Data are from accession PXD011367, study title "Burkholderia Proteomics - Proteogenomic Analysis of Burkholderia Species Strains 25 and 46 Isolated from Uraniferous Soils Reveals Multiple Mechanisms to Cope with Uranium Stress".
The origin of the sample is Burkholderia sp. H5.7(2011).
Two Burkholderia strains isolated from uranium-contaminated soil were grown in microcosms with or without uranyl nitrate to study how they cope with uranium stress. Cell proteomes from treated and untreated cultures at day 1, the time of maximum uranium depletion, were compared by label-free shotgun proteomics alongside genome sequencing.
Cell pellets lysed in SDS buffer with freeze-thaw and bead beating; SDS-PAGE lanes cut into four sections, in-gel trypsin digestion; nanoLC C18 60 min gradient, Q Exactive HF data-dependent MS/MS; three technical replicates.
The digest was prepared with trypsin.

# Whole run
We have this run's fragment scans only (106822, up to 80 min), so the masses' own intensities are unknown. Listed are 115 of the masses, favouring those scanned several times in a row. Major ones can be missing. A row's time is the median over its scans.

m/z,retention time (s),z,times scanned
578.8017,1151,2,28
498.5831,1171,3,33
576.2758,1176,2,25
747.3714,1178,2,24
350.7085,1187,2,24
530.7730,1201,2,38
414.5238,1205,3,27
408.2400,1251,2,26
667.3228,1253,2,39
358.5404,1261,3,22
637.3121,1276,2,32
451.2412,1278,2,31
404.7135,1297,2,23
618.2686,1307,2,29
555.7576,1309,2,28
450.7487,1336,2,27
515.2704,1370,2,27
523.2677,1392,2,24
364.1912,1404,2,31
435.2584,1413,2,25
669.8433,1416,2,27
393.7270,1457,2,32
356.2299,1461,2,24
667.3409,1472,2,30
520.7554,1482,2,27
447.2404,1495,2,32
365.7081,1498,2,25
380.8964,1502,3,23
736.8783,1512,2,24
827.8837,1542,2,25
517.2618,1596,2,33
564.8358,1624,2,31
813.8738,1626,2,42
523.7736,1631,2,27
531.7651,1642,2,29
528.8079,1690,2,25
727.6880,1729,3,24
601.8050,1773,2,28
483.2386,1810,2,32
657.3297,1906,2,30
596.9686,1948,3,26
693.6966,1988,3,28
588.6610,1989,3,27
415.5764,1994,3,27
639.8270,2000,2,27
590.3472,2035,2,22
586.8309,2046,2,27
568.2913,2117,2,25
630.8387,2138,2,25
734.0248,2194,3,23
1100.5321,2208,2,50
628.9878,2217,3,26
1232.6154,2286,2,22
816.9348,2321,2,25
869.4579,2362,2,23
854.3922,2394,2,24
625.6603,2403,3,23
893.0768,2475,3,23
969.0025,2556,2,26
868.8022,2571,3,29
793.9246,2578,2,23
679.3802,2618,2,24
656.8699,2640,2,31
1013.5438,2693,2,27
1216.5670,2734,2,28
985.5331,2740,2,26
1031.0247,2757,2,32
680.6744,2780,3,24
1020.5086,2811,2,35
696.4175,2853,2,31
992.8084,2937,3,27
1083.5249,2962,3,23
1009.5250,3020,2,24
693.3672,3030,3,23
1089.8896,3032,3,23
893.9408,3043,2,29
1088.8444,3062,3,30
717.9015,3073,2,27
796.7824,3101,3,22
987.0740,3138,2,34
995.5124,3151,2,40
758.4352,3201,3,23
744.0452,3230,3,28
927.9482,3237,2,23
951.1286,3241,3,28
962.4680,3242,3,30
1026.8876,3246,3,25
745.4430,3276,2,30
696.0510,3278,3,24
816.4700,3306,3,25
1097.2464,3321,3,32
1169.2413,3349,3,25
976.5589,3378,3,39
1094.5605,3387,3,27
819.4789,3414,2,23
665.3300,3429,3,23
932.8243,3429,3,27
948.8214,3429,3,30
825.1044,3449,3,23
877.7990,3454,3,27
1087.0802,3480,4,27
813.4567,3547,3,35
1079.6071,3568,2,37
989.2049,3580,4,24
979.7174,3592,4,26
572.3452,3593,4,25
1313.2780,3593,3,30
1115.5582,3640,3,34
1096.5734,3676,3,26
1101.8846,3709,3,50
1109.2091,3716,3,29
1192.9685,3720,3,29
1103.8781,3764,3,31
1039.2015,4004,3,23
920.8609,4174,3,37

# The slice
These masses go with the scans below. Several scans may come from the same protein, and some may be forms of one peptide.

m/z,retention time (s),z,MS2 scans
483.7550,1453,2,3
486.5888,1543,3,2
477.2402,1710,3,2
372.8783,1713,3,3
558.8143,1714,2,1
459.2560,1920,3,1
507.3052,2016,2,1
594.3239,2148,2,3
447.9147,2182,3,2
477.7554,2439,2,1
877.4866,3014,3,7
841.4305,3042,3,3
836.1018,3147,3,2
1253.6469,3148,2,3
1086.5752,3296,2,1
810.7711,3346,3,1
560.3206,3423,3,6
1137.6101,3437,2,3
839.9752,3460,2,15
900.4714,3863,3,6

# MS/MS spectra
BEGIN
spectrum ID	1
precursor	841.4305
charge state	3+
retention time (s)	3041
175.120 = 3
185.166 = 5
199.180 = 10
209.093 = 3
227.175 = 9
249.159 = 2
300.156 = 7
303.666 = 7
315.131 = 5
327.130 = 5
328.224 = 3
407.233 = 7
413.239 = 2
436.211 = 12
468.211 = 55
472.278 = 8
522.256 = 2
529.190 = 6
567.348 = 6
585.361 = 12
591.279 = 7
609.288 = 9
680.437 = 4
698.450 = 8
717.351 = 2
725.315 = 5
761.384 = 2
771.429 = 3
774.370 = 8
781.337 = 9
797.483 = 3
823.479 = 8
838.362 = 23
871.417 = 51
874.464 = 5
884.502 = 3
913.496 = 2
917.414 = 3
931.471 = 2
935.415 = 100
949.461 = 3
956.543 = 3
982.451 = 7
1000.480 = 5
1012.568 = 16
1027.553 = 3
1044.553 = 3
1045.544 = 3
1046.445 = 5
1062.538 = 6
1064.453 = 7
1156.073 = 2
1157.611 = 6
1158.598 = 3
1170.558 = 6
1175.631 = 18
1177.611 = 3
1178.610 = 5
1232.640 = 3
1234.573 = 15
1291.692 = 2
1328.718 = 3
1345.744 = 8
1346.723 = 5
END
Candidates:
1. ILTSGLLGEQYVGLEPGGDSEM(+15.99)LK: highly likely, 90%
Source protein: Outer membrane lipid asymmetry maintenance protein MlaD (WI38_27740, A0A102IE68, Burkholderia ubonensis)
Fragment ions: 1175.631 (b11), 1012.568 (b10), 585.361 (b6), 199.180 (a2), 227.175 (b2), 698.450 (b7), 472.278 (b5), 407.233 (y3), 567.348 (b6-H2O), 1157.611 (b11-H2O), 680.437 (b7-H2O), 1158.598 (b11-NH3), 328.224 (b3), 884.502 (b9)

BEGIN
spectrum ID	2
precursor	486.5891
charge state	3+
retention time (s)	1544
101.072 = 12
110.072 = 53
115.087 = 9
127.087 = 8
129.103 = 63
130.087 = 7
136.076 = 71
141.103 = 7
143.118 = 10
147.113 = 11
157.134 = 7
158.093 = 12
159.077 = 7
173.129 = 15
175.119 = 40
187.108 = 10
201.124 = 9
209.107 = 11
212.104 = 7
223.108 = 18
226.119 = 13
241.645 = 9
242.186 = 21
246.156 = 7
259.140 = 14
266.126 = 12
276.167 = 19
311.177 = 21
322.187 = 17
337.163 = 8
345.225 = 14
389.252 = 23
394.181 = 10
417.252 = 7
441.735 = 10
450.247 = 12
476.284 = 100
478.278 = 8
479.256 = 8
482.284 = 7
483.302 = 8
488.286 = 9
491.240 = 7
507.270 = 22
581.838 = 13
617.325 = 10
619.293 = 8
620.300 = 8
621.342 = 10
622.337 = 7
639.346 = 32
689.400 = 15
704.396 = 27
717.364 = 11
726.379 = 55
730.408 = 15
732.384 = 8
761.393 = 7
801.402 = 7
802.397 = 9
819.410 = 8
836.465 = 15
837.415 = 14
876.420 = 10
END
Candidates:
1. IAHQGPQSYSLTR: almost certain, 99%
Source protein: Sugar kinase (WL29_10665, A0A105PQ57, Burkholderia ubonensis)
Fragment ions: 476.284 (y4), 136.076 (Y immonium), 726.379 (y6), 110.072 (H immonium), 175.119 (y1), 639.346 (y5), 389.252 (y3), 507.270 (b5), 276.167 (y2), 322.187 (b3), 173.129 (internal SL-CO), 259.140 (y2-NH3), 837.415 (y7-NH3), 226.119 (internal PQ), 266.126 (internal HQ), 450.247 (b4), 158.093 (y1-NH3), 101.072 (Q immonium), 394.181 (internal AHQG), 621.342 (y5-H2O), 201.124 (internal SL), 337.163 (internal AHQ), 732.384 (b7), 819.410 (b8), 801.402 (b8-H2O), 157.134 (a2)

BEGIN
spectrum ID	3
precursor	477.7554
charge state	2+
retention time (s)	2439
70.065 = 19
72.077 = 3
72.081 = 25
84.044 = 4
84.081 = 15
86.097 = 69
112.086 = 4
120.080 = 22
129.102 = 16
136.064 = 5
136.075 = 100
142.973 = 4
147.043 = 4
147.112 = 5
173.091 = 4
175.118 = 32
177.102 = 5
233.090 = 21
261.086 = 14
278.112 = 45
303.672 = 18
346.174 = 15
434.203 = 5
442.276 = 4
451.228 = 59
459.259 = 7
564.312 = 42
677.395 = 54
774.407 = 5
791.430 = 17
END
Candidates:
1. YNLLFER: almost certain, 99%
Source protein: DNA polymerase III subunit alpha (DF015_18430, A0AB74D5G7, Burkholderia ubonensis)
Fragment ions: 136.075 (Y immonium), 86.097 (L/I immonium), 451.228 (y3), 677.395 (y5), 278.112 (b2), 564.312 (y4), 175.118 (y1), 120.080 (F immonium), 791.430 (y6), 261.086 (b2-NH3), 434.203 (y3-NH3), 774.407 (y6-NH3), 112.086 (R-NH3 immonium), 84.044 (E-H2O immonium)

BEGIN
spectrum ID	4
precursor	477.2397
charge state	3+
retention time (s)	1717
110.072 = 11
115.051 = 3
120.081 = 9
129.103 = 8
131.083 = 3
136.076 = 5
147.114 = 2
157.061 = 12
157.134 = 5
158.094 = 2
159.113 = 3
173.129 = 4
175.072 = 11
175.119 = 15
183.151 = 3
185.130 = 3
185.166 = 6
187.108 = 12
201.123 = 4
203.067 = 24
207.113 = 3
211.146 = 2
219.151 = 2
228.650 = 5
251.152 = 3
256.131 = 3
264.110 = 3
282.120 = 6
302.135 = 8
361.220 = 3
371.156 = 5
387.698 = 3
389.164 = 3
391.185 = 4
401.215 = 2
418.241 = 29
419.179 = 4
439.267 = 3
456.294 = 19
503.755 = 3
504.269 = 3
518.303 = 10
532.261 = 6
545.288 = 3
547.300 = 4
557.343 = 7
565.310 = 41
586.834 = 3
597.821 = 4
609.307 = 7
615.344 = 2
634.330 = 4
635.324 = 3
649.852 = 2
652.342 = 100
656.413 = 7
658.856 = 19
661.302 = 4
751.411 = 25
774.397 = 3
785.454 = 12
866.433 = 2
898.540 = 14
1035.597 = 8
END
Candidates: unidentified
Several fragments fit a peptide of similar m/z: ISGHHLEVTPAIR [z=3] - 175.119 (y1), 201.123 (b2), 456.294 (y4), 532.261 (b5), 557.343 (y5), 656.413 (y6), 785.454 (y7), 898.540 (y8), 1035.597 (y9)

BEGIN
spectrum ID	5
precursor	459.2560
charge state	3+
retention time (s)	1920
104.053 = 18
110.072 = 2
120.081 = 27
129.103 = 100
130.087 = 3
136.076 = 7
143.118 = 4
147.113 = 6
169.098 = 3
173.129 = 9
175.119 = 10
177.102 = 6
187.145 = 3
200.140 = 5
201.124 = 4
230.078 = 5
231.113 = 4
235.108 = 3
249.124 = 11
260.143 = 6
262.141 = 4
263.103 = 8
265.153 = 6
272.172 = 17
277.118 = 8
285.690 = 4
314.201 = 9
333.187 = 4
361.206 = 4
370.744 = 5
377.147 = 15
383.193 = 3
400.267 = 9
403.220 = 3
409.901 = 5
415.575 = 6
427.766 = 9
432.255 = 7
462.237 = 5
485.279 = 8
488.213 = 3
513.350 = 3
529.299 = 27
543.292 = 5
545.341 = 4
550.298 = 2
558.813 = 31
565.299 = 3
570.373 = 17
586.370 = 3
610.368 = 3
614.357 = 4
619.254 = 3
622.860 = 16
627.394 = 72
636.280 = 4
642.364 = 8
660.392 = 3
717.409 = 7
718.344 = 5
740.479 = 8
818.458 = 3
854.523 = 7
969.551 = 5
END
Candidates:
1. MKFDNIGGLKPR: almost certain, 99%
Source protein: Outer membrane lipid asymmetry maintenance protein MlaD (WI38_27740, A0A102IE68, Burkholderia ubonensis)
Fragment ions: 627.394 (y6), 558.813 (y10^2+), 120.081 (F immonium), 104.053 (M immonium), 570.373 (y5), 272.172 (y2), 622.860 (y11^2+), 377.147 (internal FDN), 175.119 (y1), 400.267 (y3), 314.201 (y6^2+), 427.766 (y8^2+), 485.279 (y9^2+), 263.103 (internal FD), 740.479 (y7), 854.523 (y8), 260.143 (b2), 415.575 (y11^3+), 230.078 (internal DN), 969.551 (y9), 370.744 (y7^2+), 636.280 (b5), 285.690 (y5^2+), 513.350 (y4), 610.368 (y6-NH3), 619.254 (b5-NH3), 235.108 (internal FD-CO), 550.298 (y10-NH3^2+)

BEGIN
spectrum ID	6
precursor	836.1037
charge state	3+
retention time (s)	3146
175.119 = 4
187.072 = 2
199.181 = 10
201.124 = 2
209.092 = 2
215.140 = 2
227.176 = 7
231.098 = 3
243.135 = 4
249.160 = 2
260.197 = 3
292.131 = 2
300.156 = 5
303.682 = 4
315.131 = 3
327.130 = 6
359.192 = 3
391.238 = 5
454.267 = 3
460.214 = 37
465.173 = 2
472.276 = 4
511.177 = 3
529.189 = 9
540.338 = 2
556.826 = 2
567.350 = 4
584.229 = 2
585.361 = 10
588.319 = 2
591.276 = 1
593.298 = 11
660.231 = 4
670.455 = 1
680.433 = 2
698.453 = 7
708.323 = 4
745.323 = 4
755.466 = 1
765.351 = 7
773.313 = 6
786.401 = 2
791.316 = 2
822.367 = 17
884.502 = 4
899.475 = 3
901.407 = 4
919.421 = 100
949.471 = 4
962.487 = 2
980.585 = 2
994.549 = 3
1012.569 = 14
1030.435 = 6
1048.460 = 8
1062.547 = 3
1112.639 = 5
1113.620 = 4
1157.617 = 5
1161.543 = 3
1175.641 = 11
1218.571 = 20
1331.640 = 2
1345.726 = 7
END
Compared with scan 1, this peptide measures about 15.98 Da lighter. Recurring here: scan 1's b2, b5, b6, b7, b9, b10 and b11.
Candidates:
1. ILTSGLLGEQYVGLEPGGDSEMLK: highly likely, 90%
Source protein: Outer membrane lipid asymmetry maintenance protein MlaD (WI38_27740, A0A102IE68, Burkholderia ubonensis)
Fragment ions: 1012.569 (b10), 1175.641 (b11), 585.361 (b6), 199.181 (a2), 698.453 (b7), 227.176 (b2), 327.130 (internal PGGD), 300.156 (internal LGE), 1157.617 (b11-H2O), 391.238 (y3), 472.276 (b5), 884.502 (b9), 567.350 (b6-H2O), 454.267 (b5-H2O), 994.549 (b10-H2O), 315.131 (internal GEQ), 260.197 (y2), 359.192 (internal LTSG), 1331.640 (y13), 680.433 (b7-H2O), 670.455 (a7), 755.466 (b8)

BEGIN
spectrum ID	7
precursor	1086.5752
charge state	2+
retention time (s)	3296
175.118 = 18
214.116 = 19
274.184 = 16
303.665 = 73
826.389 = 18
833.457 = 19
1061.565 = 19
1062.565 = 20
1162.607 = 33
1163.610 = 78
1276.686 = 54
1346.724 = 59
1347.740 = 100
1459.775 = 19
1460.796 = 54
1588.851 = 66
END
Candidates:
1. AAAADGQGALALTDLGNAFGLVR: highly likely, 90%
Source protein: DNA polymerase III subunit alpha (DF015_18430, A0AB74D5G7, Burkholderia ubonensis)
Fragment ions: 1346.724 (y13), 1162.607 (y11), 1062.565 (y10 isotope), 1061.565 (y10), 833.457 (y8), 214.116 (b3), 175.118 (y1), 826.389 (b10), 274.184 (y2)

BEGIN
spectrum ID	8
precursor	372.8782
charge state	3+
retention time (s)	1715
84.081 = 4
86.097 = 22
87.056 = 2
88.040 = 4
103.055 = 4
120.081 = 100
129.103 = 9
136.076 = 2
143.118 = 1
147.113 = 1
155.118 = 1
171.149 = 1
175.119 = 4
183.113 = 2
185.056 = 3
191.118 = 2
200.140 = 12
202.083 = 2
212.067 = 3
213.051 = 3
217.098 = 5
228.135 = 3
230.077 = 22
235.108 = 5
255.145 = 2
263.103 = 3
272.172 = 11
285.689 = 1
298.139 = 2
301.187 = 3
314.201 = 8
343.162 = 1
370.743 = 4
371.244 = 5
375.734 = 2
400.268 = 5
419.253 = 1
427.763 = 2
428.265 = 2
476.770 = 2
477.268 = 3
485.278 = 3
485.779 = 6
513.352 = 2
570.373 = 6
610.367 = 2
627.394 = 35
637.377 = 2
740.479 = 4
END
Relative to scan 5, the neutral mass is about 259.13 Da lighter. Shared peaks include scan 5's y5, y5^2+, y6, y6^2+, y7, y7^2+, y8^2+ and y9^2+.
Candidates:
1. FDNIGGLKPR: almost certain, 99%
Source protein: Outer membrane lipid asymmetry maintenance protein MlaD (WI38_27740, A0A102IE68, Burkholderia ubonensis)
Fragment ions: 120.081 (F immonium), 627.394 (y6), 230.077 (internal DN), 86.097 (L/I immonium), 200.140 (internal NI-CO), 272.172 (y2), 314.201 (y6^2+), 570.373 (y5), 400.268 (y3), 235.108 (a2), 370.743 (y7^2+), 84.081 (K-NH3 immonium), 175.119 (y1), 88.040 (D immonium), 740.479 (y7), 485.278 (y9^2+), 263.103 (b2), 228.135 (internal NI), 477.268 (y9-NH3^2+ isotope), 476.770 (y9-NH3^2+), 202.083 (internal DN-CO), 427.763 (y8^2+), 87.056 (N immonium), 513.352 (y4), 610.367 (y6-NH3), 255.145 (y2-NH3), 285.689 (y5^2+), 343.162 (internal DNI), 419.253 (y8-NH3^2+)

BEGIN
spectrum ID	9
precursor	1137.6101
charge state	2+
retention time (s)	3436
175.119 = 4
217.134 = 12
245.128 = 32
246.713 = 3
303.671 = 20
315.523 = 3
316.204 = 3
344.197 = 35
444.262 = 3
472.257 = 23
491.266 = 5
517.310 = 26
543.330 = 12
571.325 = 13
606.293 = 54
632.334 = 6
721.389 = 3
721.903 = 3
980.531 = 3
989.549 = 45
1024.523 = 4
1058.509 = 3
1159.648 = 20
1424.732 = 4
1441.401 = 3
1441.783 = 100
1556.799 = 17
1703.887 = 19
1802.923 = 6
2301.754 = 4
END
Candidates:
1. AGVPFVFDPGQGLPLFDGATLR: highly likely, 90%
Source protein: Sugar kinase (WL29_10665, A0A105PQ57, Burkholderia ubonensis)
Fragment ions: 1441.783 (y14), 606.293 (internal PFVFD), 989.549 (y9), 344.197 (internal VPF), 245.128 (internal PF), 517.310 (y5), 472.257 (b5), 1159.648 (y11), 1703.887 (y16), 1556.799 (y15), 571.325 (b6), 543.330 (a6), 217.134 (internal PF-CO), 1802.923 (y17), 632.334 (y6), 491.266 (internal PFVF), 175.119 (y1), 1424.732 (y14-NH3), 444.262 (a5), 721.389 (y14^2+)

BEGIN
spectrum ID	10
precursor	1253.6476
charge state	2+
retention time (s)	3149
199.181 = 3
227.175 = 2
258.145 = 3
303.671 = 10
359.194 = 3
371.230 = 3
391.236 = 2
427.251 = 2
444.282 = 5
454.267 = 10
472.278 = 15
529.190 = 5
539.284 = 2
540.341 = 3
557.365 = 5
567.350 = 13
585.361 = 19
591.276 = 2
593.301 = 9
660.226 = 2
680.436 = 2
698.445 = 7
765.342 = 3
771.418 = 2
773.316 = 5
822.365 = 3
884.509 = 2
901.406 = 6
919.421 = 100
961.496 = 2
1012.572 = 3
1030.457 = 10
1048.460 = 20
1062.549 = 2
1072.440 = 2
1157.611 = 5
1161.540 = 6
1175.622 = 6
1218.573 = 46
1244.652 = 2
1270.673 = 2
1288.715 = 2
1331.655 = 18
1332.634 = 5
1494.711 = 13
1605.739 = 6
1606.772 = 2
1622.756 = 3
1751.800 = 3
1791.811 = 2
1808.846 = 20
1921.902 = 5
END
Same neutral mass as scan 6, at another charge and at about the same time. Shared peaks include that scan's b5, b6, b7, b9, b10, b11, y3 and y13.
Candidates:
1. ILTSGLLGEQYVGLEPGGDSEMLK: highly likely, 90%
Source protein: Outer membrane lipid asymmetry maintenance protein MlaD (WI38_27740, A0A102IE68, Burkholderia ubonensis)
Fragment ions: 1808.846 (y17), 585.361 (b6), 1331.655 (y13), 472.278 (b5), 567.350 (b6-H2O), 1494.711 (y14), 454.267 (b5-H2O), 698.445 (b7), 1605.739 (y15-NH3), 1175.622 (b11), 557.365 (a6), 444.282 (a5), 1157.611 (b11-H2O), 1921.902 (y18), 1622.756 (y15), 258.145 (internal SGL), 1012.572 (b10), 1751.800 (y16), 359.194 (internal LTSG), 371.230 (internal SGLL), 199.181 (a2), 884.509 (b9), 227.175 (b2), 680.436 (b7-H2O), 391.236 (y3), 1244.652 (precursor-H2O^2+), 1791.811 (y17-NH3)

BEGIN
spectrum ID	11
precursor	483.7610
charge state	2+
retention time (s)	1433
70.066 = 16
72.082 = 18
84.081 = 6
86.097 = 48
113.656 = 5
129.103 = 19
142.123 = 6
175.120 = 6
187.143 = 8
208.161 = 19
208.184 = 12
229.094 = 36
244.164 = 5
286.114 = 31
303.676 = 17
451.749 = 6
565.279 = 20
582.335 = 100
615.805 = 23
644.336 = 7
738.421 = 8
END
Candidates:
1. NNGVPVGPGR: highly likely, 90%
Source protein: DNA polymerase III subunit alpha (DF015_18430, A0AB74D5G7, Burkholderia ubonensis)
Fragment ions: 582.335 (y6), 229.094 (b2), 286.114 (b3), 72.082 (V immonium), 70.066 (P immonium), 738.421 (y8), 175.120 (y1)

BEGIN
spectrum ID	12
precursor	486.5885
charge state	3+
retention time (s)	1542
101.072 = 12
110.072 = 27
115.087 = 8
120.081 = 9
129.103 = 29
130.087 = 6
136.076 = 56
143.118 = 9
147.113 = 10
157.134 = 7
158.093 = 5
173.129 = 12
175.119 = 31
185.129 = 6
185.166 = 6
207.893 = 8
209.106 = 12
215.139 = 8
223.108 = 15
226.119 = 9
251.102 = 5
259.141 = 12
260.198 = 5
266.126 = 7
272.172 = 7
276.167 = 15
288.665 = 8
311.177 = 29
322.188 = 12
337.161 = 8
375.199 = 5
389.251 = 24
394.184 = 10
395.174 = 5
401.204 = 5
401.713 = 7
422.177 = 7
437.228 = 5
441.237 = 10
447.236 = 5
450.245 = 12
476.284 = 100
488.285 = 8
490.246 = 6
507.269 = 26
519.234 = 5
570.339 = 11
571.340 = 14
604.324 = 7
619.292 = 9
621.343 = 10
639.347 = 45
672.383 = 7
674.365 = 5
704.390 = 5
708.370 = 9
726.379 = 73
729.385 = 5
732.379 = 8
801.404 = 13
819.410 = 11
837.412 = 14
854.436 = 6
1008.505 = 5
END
The same precursor as scan 2 and at about the same time. The peaks in common include scan 2's b7, b8, y1, y2, y3, y4, y5 and y6.
Candidates:
1. IAHQGPQSYSLTR: almost certain, 99%
Source protein: Sugar kinase (WL29_10665, A0A105PQ57, Burkholderia ubonensis)
Fragment ions: 476.284 (y4), 726.379 (y6), 136.076 (Y immonium), 639.347 (y5), 175.119 (y1), 110.072 (H immonium), 507.269 (b5), 389.251 (y3), 276.167 (y2), 223.108 (internal SY-CO), 837.412 (y7-NH3), 801.404 (b8-H2O), 322.188 (b3), 450.245 (b4), 101.072 (Q immonium), 259.141 (y2-NH3), 819.410 (b8), 394.184 (internal AHQG), 621.343 (y5-H2O), 226.119 (internal PQ), 708.370 (y6-H2O), 337.161 (internal AHQ), 215.139 (internal LT), 732.379 (b7), 266.126 (internal HQ), 604.324 (b6), 157.134 (a2), 490.246 (b5-NH3), 185.129 (b2), 854.436 (y7), 729.385 (precursor^2+), 158.093 (y1-NH3), 251.102 (internal SY), 401.204 (b8-H2O^2+), 1008.505 (y9)

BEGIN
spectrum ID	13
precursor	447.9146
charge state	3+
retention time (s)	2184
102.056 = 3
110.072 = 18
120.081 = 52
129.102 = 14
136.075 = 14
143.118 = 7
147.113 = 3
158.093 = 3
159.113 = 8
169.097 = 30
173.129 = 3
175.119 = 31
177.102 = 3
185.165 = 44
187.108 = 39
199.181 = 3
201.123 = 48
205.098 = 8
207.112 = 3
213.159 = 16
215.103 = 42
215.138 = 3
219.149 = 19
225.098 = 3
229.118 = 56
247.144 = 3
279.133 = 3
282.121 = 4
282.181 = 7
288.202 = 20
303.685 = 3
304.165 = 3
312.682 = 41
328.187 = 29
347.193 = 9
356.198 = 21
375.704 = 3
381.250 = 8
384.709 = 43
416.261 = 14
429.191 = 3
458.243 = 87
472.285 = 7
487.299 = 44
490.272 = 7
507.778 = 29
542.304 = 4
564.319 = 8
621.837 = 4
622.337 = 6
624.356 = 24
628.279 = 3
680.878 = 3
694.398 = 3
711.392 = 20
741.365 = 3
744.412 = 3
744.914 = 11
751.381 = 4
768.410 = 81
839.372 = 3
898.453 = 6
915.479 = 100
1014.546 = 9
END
Candidates: unknown

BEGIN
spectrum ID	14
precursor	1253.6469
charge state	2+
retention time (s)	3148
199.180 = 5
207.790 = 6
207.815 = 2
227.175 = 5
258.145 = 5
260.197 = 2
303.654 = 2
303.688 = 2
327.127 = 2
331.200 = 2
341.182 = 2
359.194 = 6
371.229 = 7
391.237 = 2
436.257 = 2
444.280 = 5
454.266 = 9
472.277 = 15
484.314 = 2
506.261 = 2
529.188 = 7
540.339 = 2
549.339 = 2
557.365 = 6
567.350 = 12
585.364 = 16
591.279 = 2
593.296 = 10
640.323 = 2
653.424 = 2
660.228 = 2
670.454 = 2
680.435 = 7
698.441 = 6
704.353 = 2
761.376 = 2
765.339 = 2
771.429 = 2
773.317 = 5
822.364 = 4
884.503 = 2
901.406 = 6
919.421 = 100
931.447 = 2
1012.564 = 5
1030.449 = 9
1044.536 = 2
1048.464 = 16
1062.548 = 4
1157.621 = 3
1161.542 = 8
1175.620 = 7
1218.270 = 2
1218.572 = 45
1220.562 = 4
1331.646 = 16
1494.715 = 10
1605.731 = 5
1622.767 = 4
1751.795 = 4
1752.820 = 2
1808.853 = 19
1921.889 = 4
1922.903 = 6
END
Same precursor as scan 10 and at about the same time. Shared peaks include scan 10's b11, y3, y13, y14, y15, y16, y17 and y18.
Candidates:
1. ILTSGLLGEQYVGLEPGGDSEMLK: highly likely, 90%
Source protein: Outer membrane lipid asymmetry maintenance protein MlaD (WI38_27740, A0A102IE68, Burkholderia ubonensis)
Fragment ions: 1808.853 (y17), 1331.646 (y13), 585.364 (b6), 472.277 (b5), 567.350 (b6-H2O), 1494.715 (y14), 454.266 (b5-H2O), 1175.620 (b11), 371.229 (internal SGLL), 680.435 (b7-H2O), 557.365 (a6), 698.441 (b7), 1922.903 (y18 isotope), 359.194 (internal LTSG), 1605.731 (y15-NH3), 227.175 (b2), 199.180 (a2), 1012.564 (b10), 444.280 (a5), 258.145 (internal SGL), 1622.767 (y15), 1751.795 (y16), 1921.889 (y18), 1157.621 (b11-H2O), 884.503 (b9), 391.237 (y3), 327.127 (internal PGGD), 260.197 (y2)

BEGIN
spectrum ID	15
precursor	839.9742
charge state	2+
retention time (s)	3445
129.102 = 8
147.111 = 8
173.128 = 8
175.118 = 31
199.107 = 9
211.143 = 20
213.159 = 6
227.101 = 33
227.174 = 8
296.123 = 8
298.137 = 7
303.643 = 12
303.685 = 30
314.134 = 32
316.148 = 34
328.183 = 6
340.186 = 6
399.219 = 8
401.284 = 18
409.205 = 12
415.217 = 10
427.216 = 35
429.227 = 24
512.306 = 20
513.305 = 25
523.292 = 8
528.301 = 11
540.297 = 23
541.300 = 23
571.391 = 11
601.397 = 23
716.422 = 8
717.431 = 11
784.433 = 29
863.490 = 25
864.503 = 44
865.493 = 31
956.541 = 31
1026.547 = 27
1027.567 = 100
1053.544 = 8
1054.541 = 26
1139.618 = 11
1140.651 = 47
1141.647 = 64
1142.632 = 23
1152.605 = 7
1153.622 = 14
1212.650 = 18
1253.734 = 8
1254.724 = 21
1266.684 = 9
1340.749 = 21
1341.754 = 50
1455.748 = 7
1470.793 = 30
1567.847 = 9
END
Candidates:
1. IPESLLYFDSLLLR: almost certain, 99%
Source protein: Asparaginase (DF015_00025, A0AB74DFL9, Burkholderia ubonensis)
Fragment ions: 427.216 (b4), 175.118 (y1), 1026.547 (y8), 863.490 (y7), 601.397 (y5), 540.297 (b5), 512.306 (a5), 211.143 (b2), 401.284 (y3), 409.205 (b4-H2O), 716.422 (y6), 399.219 (a4), 340.186 (b3)

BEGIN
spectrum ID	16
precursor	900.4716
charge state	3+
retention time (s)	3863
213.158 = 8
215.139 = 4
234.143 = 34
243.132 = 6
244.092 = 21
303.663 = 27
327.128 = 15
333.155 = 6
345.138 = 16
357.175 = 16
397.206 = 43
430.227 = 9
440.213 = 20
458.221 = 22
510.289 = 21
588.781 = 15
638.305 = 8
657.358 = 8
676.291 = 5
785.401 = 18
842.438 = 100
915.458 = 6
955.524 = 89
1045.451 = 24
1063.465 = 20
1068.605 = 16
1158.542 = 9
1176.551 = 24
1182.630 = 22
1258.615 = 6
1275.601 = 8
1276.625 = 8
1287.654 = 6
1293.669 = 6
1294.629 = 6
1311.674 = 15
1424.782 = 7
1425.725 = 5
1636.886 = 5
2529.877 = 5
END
Candidates:
1. AGDTIAM(+15.99)TQSAIVLENLIGQFLYSK: almost certain, 99%
Source protein: Outer membrane lipid asymmetry maintenance protein MlaD (WI38_27740, A0A102IE68, Burkholderia ubonensis)
Fragment ions: 842.438 (y7), 955.524 (y8), 397.206 (y3), 234.143 (y2), 1045.451 (b11-H2O), 1176.551 (b12), 1182.630 (y10), 458.221 (b5), 510.289 (y4), 244.092 (b3), 1063.465 (b11), 440.213 (b5-H2O), 1068.605 (y9), 357.175 (internal LEN), 345.138 (b4), 1311.674 (y11), 327.128 (b4-H2O), 1158.542 (b12-H2O), 430.227 (a5), 213.158 (internal IV), 1275.601 (b13), 657.358 (y5), 1424.782 (y12), 243.132 (internal LE), 333.155 (internal GQF), 1293.669 (y11-H2O), 676.291 (b7), 215.139 (internal TI)

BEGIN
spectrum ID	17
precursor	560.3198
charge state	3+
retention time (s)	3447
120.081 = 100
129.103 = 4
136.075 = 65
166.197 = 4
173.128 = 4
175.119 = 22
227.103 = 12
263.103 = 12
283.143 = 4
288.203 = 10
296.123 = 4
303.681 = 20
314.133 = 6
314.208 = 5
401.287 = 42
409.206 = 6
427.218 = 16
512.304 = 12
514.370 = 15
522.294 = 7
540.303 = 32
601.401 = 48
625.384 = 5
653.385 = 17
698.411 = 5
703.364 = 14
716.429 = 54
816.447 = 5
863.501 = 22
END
Same neutral mass as scan 15, at another charge and at about the same time. Recurring here: that scan's b4, b5, y1, y3, y5, y6 and y7.
Candidates:
1. IPESLLYFDSLLLR: almost certain, 99%
Source protein: Asparaginase (DF015_00025, A0AB74DFL9, Burkholderia ubonensis)
Fragment ions: 120.081 (F immonium), 136.075 (Y immonium), 716.429 (y6), 601.401 (y5), 401.287 (y3), 540.303 (b5), 863.501 (y7), 175.119 (y1), 653.385 (b6), 427.218 (b4), 514.370 (y4), 703.364 (internal PESLLY), 512.304 (a5), 263.103 (internal FD), 227.103 (internal PE), 288.203 (y2), 522.294 (b5-H2O), 314.133 (internal PES), 409.206 (b4-H2O), 314.208 (internal SLL), 698.411 (y6-H2O), 816.447 (b7), 296.123 (internal PES-H2O)

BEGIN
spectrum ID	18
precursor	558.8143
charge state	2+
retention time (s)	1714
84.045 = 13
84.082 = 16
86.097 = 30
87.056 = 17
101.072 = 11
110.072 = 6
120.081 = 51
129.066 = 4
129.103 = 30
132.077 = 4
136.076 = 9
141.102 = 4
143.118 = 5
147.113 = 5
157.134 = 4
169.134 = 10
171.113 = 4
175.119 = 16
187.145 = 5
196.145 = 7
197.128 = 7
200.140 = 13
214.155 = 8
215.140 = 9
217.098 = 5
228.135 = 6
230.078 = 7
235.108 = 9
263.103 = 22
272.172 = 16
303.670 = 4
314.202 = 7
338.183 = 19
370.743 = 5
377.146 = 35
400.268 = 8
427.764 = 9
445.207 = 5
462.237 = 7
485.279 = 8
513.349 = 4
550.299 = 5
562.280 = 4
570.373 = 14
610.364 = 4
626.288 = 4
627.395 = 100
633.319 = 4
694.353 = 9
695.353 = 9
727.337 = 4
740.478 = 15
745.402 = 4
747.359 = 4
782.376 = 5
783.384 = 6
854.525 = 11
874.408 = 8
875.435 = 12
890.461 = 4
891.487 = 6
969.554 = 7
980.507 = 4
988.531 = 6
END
Same neutral mass as scan 8, at another charge and at about the same time. The peaks in common include that scan's y4, y5, y6, y6^2+, y7, y7^2+, y8^2+ and y9^2+.
Candidates:
1. FDNIGGLKPR: almost certain, 99%
Source protein: Outer membrane lipid asymmetry maintenance protein MlaD (WI38_27740, A0A102IE68, Burkholderia ubonensis)
Fragment ions: 627.395 (y6), 120.081 (F immonium), 377.146 (b3), 86.097 (L/I immonium), 263.103 (b2), 87.056 (N immonium), 272.172 (y2), 84.082 (K-NH3 immonium), 175.119 (y1), 740.478 (y7), 570.373 (y5), 200.140 (internal NI-CO), 854.525 (y8), 427.764 (y8^2+), 235.108 (a2), 485.279 (y9^2+), 400.268 (y3), 969.554 (y9), 314.202 (y6^2+), 230.078 (internal DN), 228.135 (internal NI), 143.118 (internal IG-CO), 550.299 (precursor-NH3^2+), 370.743 (y7^2+), 610.364 (y6-NH3), 171.113 (internal IG), 513.349 (y4)

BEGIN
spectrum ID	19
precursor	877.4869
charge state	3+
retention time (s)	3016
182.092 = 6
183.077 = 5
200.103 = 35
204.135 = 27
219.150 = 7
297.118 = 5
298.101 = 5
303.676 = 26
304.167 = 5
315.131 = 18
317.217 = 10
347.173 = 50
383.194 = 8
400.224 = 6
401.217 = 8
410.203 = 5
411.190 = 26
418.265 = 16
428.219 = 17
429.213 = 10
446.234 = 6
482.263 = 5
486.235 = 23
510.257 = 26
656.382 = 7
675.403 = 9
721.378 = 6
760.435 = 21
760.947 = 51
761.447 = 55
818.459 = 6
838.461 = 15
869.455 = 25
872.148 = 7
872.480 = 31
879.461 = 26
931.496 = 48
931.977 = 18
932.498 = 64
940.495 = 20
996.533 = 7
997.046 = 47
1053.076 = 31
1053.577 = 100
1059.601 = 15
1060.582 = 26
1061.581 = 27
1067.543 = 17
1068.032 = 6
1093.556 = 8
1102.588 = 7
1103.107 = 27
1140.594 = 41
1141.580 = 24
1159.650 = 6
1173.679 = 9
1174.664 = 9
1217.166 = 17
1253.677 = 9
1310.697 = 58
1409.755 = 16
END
Candidates: no confident match
Several fragments fit a peptide of similar m/z: QAFVGLSSQYGTVTLGK [z=2] - 200.103 (b2), 204.135 (y2), 317.217 (y3), 347.173 (b3), 418.265 (y4), 675.403 (y7), 838.461 (y8), 1140.594 (y11), 1253.677 (y12), 1310.697 (y13), 1409.755 (y14)

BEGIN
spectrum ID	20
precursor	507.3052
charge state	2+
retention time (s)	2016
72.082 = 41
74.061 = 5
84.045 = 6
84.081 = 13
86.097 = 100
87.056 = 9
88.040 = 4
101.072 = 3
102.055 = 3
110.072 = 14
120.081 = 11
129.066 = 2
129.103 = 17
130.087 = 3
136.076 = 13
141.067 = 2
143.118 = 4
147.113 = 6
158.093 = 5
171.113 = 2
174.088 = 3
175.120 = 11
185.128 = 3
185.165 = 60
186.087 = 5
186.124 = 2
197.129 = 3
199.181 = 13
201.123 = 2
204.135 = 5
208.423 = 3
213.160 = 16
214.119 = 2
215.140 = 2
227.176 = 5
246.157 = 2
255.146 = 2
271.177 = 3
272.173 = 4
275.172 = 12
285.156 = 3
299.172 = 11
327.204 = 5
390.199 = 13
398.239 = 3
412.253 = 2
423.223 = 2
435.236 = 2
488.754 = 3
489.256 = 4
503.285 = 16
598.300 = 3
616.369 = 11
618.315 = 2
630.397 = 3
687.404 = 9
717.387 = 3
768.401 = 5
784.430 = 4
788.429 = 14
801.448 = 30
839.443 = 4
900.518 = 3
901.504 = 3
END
Candidates:
1. LVNALIDAGK: almost certain, 99%
Source protein: NAD-dependent dehydratase (C5615_00835, A0A2S8J5I4, Burkholderia cepacia)
Fragment ions: 86.097 (L/I immonium), 185.165 (a2), 72.082 (V immonium), 801.448 (y8), 129.103 (y1-H2O), 503.285 (y5), 213.160 (b2), 84.081 (K-NH3 immonium), 199.181 (internal LI-CO), 390.199 (y4), 275.172 (y3), 299.172 (internal NAL), 616.369 (y6), 687.404 (y7), 87.056 (N immonium), 147.113 (y1), 204.135 (y2), 186.087 (internal NA), 327.204 (b3), 227.176 (internal LI), 158.093 (internal NA-CO), 88.040 (D immonium), 784.430 (y8-NH3), 900.518 (y9), 185.128 (internal AL), 130.087 (y1-NH3), 101.072 (internal AG-CO), 285.156 (internal VNA), 398.239 (b4), 214.119 (internal VN), 129.066 (internal AG), 412.253 (internal NALI), 186.124 (y2-H2O)

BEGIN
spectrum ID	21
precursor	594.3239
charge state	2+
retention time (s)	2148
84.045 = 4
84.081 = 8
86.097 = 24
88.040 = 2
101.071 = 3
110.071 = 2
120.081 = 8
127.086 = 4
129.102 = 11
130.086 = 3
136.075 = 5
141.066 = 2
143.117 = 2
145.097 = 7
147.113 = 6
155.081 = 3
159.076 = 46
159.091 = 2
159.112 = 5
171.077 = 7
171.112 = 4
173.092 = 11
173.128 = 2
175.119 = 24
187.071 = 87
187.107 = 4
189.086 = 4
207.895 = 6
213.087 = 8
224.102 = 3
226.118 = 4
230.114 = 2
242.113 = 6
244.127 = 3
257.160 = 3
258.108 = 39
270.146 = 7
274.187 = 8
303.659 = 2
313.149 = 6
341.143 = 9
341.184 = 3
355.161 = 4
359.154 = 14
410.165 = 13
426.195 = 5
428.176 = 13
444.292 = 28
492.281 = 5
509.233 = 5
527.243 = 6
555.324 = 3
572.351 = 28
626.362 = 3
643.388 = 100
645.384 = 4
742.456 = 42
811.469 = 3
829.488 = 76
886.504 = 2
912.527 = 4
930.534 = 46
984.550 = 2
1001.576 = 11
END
Candidates:
1. DAATSVAQGLVR: almost certain, 99%
Source protein: Lipoprotein (WT26_15150, A0A1B4PTL9, Burkholderia cepacia)
Fragment ions: 643.388 (y6), 187.071 (b2), 829.488 (y8), 930.534 (y9), 159.076 (a2), 742.456 (y7), 258.108 (b3), 572.351 (y5), 444.292 (y4), 86.097 (L/I immonium), 175.119 (y1), 359.154 (b4), 428.176 (b5-H2O), 173.092 (internal AT), 1001.576 (y10), 341.143 (b4-H2O), 274.187 (y2), 171.077 (internal TS-H2O), 145.097 (internal AT-CO), 527.243 (b6-H2O), 492.281 (y10-H2O^2+), 159.112 (internal SV-CO), 226.118 (internal AAT-H2O), 189.086 (internal TS), 84.045 (Q-NH3 immonium), 171.112 (internal VA), 912.527 (y9-H2O), 187.107 (internal SV), 101.071 (Q immonium), 811.469 (y8-H2O), 155.081 (internal AT-H2O), 626.362 (y6-NH3), 257.160 (y2-NH3), 555.324 (y5-NH3), 244.127 (internal AAT), 984.550 (y10-NH3), 88.040 (a1), 143.117 (internal VA-CO), 230.114 (a3)

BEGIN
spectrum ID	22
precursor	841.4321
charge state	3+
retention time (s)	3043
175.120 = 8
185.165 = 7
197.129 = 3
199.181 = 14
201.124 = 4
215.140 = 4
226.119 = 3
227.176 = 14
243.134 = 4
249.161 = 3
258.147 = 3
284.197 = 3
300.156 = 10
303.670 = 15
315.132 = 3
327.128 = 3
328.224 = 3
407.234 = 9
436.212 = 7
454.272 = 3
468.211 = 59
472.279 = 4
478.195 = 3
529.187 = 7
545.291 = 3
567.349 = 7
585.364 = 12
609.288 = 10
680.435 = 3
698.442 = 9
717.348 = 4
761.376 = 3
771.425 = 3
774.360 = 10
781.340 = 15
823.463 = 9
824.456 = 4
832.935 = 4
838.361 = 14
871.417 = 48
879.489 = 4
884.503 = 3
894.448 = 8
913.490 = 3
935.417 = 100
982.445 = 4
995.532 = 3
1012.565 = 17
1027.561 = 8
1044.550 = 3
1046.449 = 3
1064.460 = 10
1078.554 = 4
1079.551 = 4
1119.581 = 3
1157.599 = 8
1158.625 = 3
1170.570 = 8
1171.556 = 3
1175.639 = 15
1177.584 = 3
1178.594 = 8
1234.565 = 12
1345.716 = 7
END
The same precursor as scan 1 and at about the same time. Shared peaks include that scan's b3, b5, b6, b7, b9, b10, b11 and y3.
Candidates:
1. ILTSGLLGEQYVGLEPGGDSEM(+15.99)LK: highly likely, 90%
Source protein: Outer membrane lipid asymmetry maintenance protein MlaD (WI38_27740, A0A102IE68, Burkholderia ubonensis)
Fragment ions: 1012.565 (b10), 1175.639 (b11), 199.181 (a2), 227.176 (b2), 585.364 (b6), 300.156 (internal LGE), 407.234 (y3), 698.442 (b7), 1157.599 (b11-H2O), 567.349 (b6-H2O), 472.279 (b5), 995.532 (b10-NH3), 1158.625 (b11-NH3), 315.132 (internal GEQ), 454.272 (b5-H2O), 327.128 (internal PGGD), 478.195 (internal GEQY), 680.435 (b7-H2O), 884.503 (b9), 258.147 (internal SGL), 328.224 (b3), 284.197 (internal GLL)

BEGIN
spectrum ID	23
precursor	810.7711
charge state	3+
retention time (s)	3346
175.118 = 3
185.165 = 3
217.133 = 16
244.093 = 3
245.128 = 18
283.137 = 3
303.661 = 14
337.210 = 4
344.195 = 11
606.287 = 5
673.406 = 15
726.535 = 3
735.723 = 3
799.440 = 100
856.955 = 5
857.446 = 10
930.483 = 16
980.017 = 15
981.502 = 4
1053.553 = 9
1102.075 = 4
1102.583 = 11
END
Relative to scan 9, the neutral mass is about 156.09 Da heavier. Shared peaks include scan 9's y1. Moved by the same mass, divided by the ion's charge: that scan's y5 to 673.406 (y6 here), y14^2+ to 799.440 (y15^2+ here).
Candidates:
1. AGVPFVFDPGQGLPLFDGATLRR: highly likely, 90%
Source protein: Sugar kinase (WL29_10665, A0A105PQ57, Burkholderia ubonensis)
Fragment ions: 799.440 (y15^2+), 245.128 (internal PF), 217.133 (internal PF-CO), 980.017 (y18^2+), 673.406 (y6), 344.195 (internal VPF), 1053.553 (y19^2+), 606.287 (internal PFVFD), 856.955 (y16^2+), 1102.075 (y20^2+), 337.210 (y6^2+), 175.118 (y1), 283.137 (internal PGQ), 244.093 (internal DGA)

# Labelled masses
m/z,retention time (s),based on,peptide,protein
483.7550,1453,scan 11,NNGVPVGPGR,DNA polymerase III subunit alpha (A0AB74D5G7)
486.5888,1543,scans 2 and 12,IAHQGPQSYSLTR,Sugar kinase (A0A105PQ57)
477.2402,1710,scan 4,no label,-
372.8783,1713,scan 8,FDNIGGLKPR,Outer membrane lipid asymmetry maintenance protein MlaD (A0A102IE68)
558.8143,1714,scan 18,FDNIGGLKPR,Outer membrane lipid asymmetry maintenance protein MlaD (A0A102IE68)
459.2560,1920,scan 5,MKFDNIGGLKPR,Outer membrane lipid asymmetry maintenance protein MlaD (A0A102IE68)
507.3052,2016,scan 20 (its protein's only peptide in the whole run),LVNALIDAGK,NAD-dependent dehydratase (A0A2S8J5I4) (rests on one peptide)
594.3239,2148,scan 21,DAATSVAQGLVR,Lipoprotein (A0A1B4PTL9)
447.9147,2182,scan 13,no label,-
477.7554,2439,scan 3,YNLLFER,DNA polymerase III subunit alpha (A0AB74D5G7)
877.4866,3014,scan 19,no label,-
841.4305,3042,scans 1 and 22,ILTSGLLGEQYVGLEPGGDSEM(+15.99)LK,Outer membrane lipid asymmetry maintenance protein MlaD (A0A102IE68)
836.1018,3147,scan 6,ILTSGLLGEQYVGLEPGGDSEMLK,Outer membrane lipid asymmetry maintenance protein MlaD (A0A102IE68)
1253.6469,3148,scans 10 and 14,ILTSGLLGEQYVGLEPGGDSEMLK,Outer membrane lipid asymmetry maintenance protein MlaD (A0A102IE68)
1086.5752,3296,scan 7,AAAADGQGALALTDLGNAFGLVR,DNA polymerase III subunit alpha (A0AB74D5G7)
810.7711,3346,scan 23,AGVPFVFDPGQGLPLFDGATLRR,Sugar kinase (A0A105PQ57)
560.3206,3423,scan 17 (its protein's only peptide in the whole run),IPESLLYFDSLLLR,Asparaginase (A0AB74DFL9) (rests on one peptide)
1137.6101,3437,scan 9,AGVPFVFDPGQGLPLFDGATLR,Sugar kinase (A0A105PQ57)
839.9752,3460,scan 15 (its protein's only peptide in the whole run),IPESLLYFDSLLLR,Asparaginase (A0AB74DFL9) (rests on one peptide)
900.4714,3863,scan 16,AGDTIAM(+15.99)TQSAIVLENLIGQFLYSK,Outer membrane lipid asymmetry maintenance protein MlaD (A0A102IE68)

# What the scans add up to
- Scans 1, 5, 6, 8, 10, 14, 16, 18 and 22: 4 peptides of Outer membrane lipid asymmetry maintenance protein MlaD (WI38_27740, A0A102IE68, Burkholderia ubonensis). These scans cover residues 46-57 and 102-150 of its 175 residues.
- Scans 2, 9, 12 and 23: 3 peptides of Sugar kinase (WL29_10665, A0A105PQ57, Burkholderia ubonensis). These scans cover residues 159-181 and 284-296 of its 312 residues.
- Scans 3, 7 and 11: 3 peptides of DNA polymerase III subunit alpha (DF015_18430, A0AB74D5G7, Burkholderia ubonensis). These scans cover residues 30-52, 355-364 and 386-392 of its 1177 residues.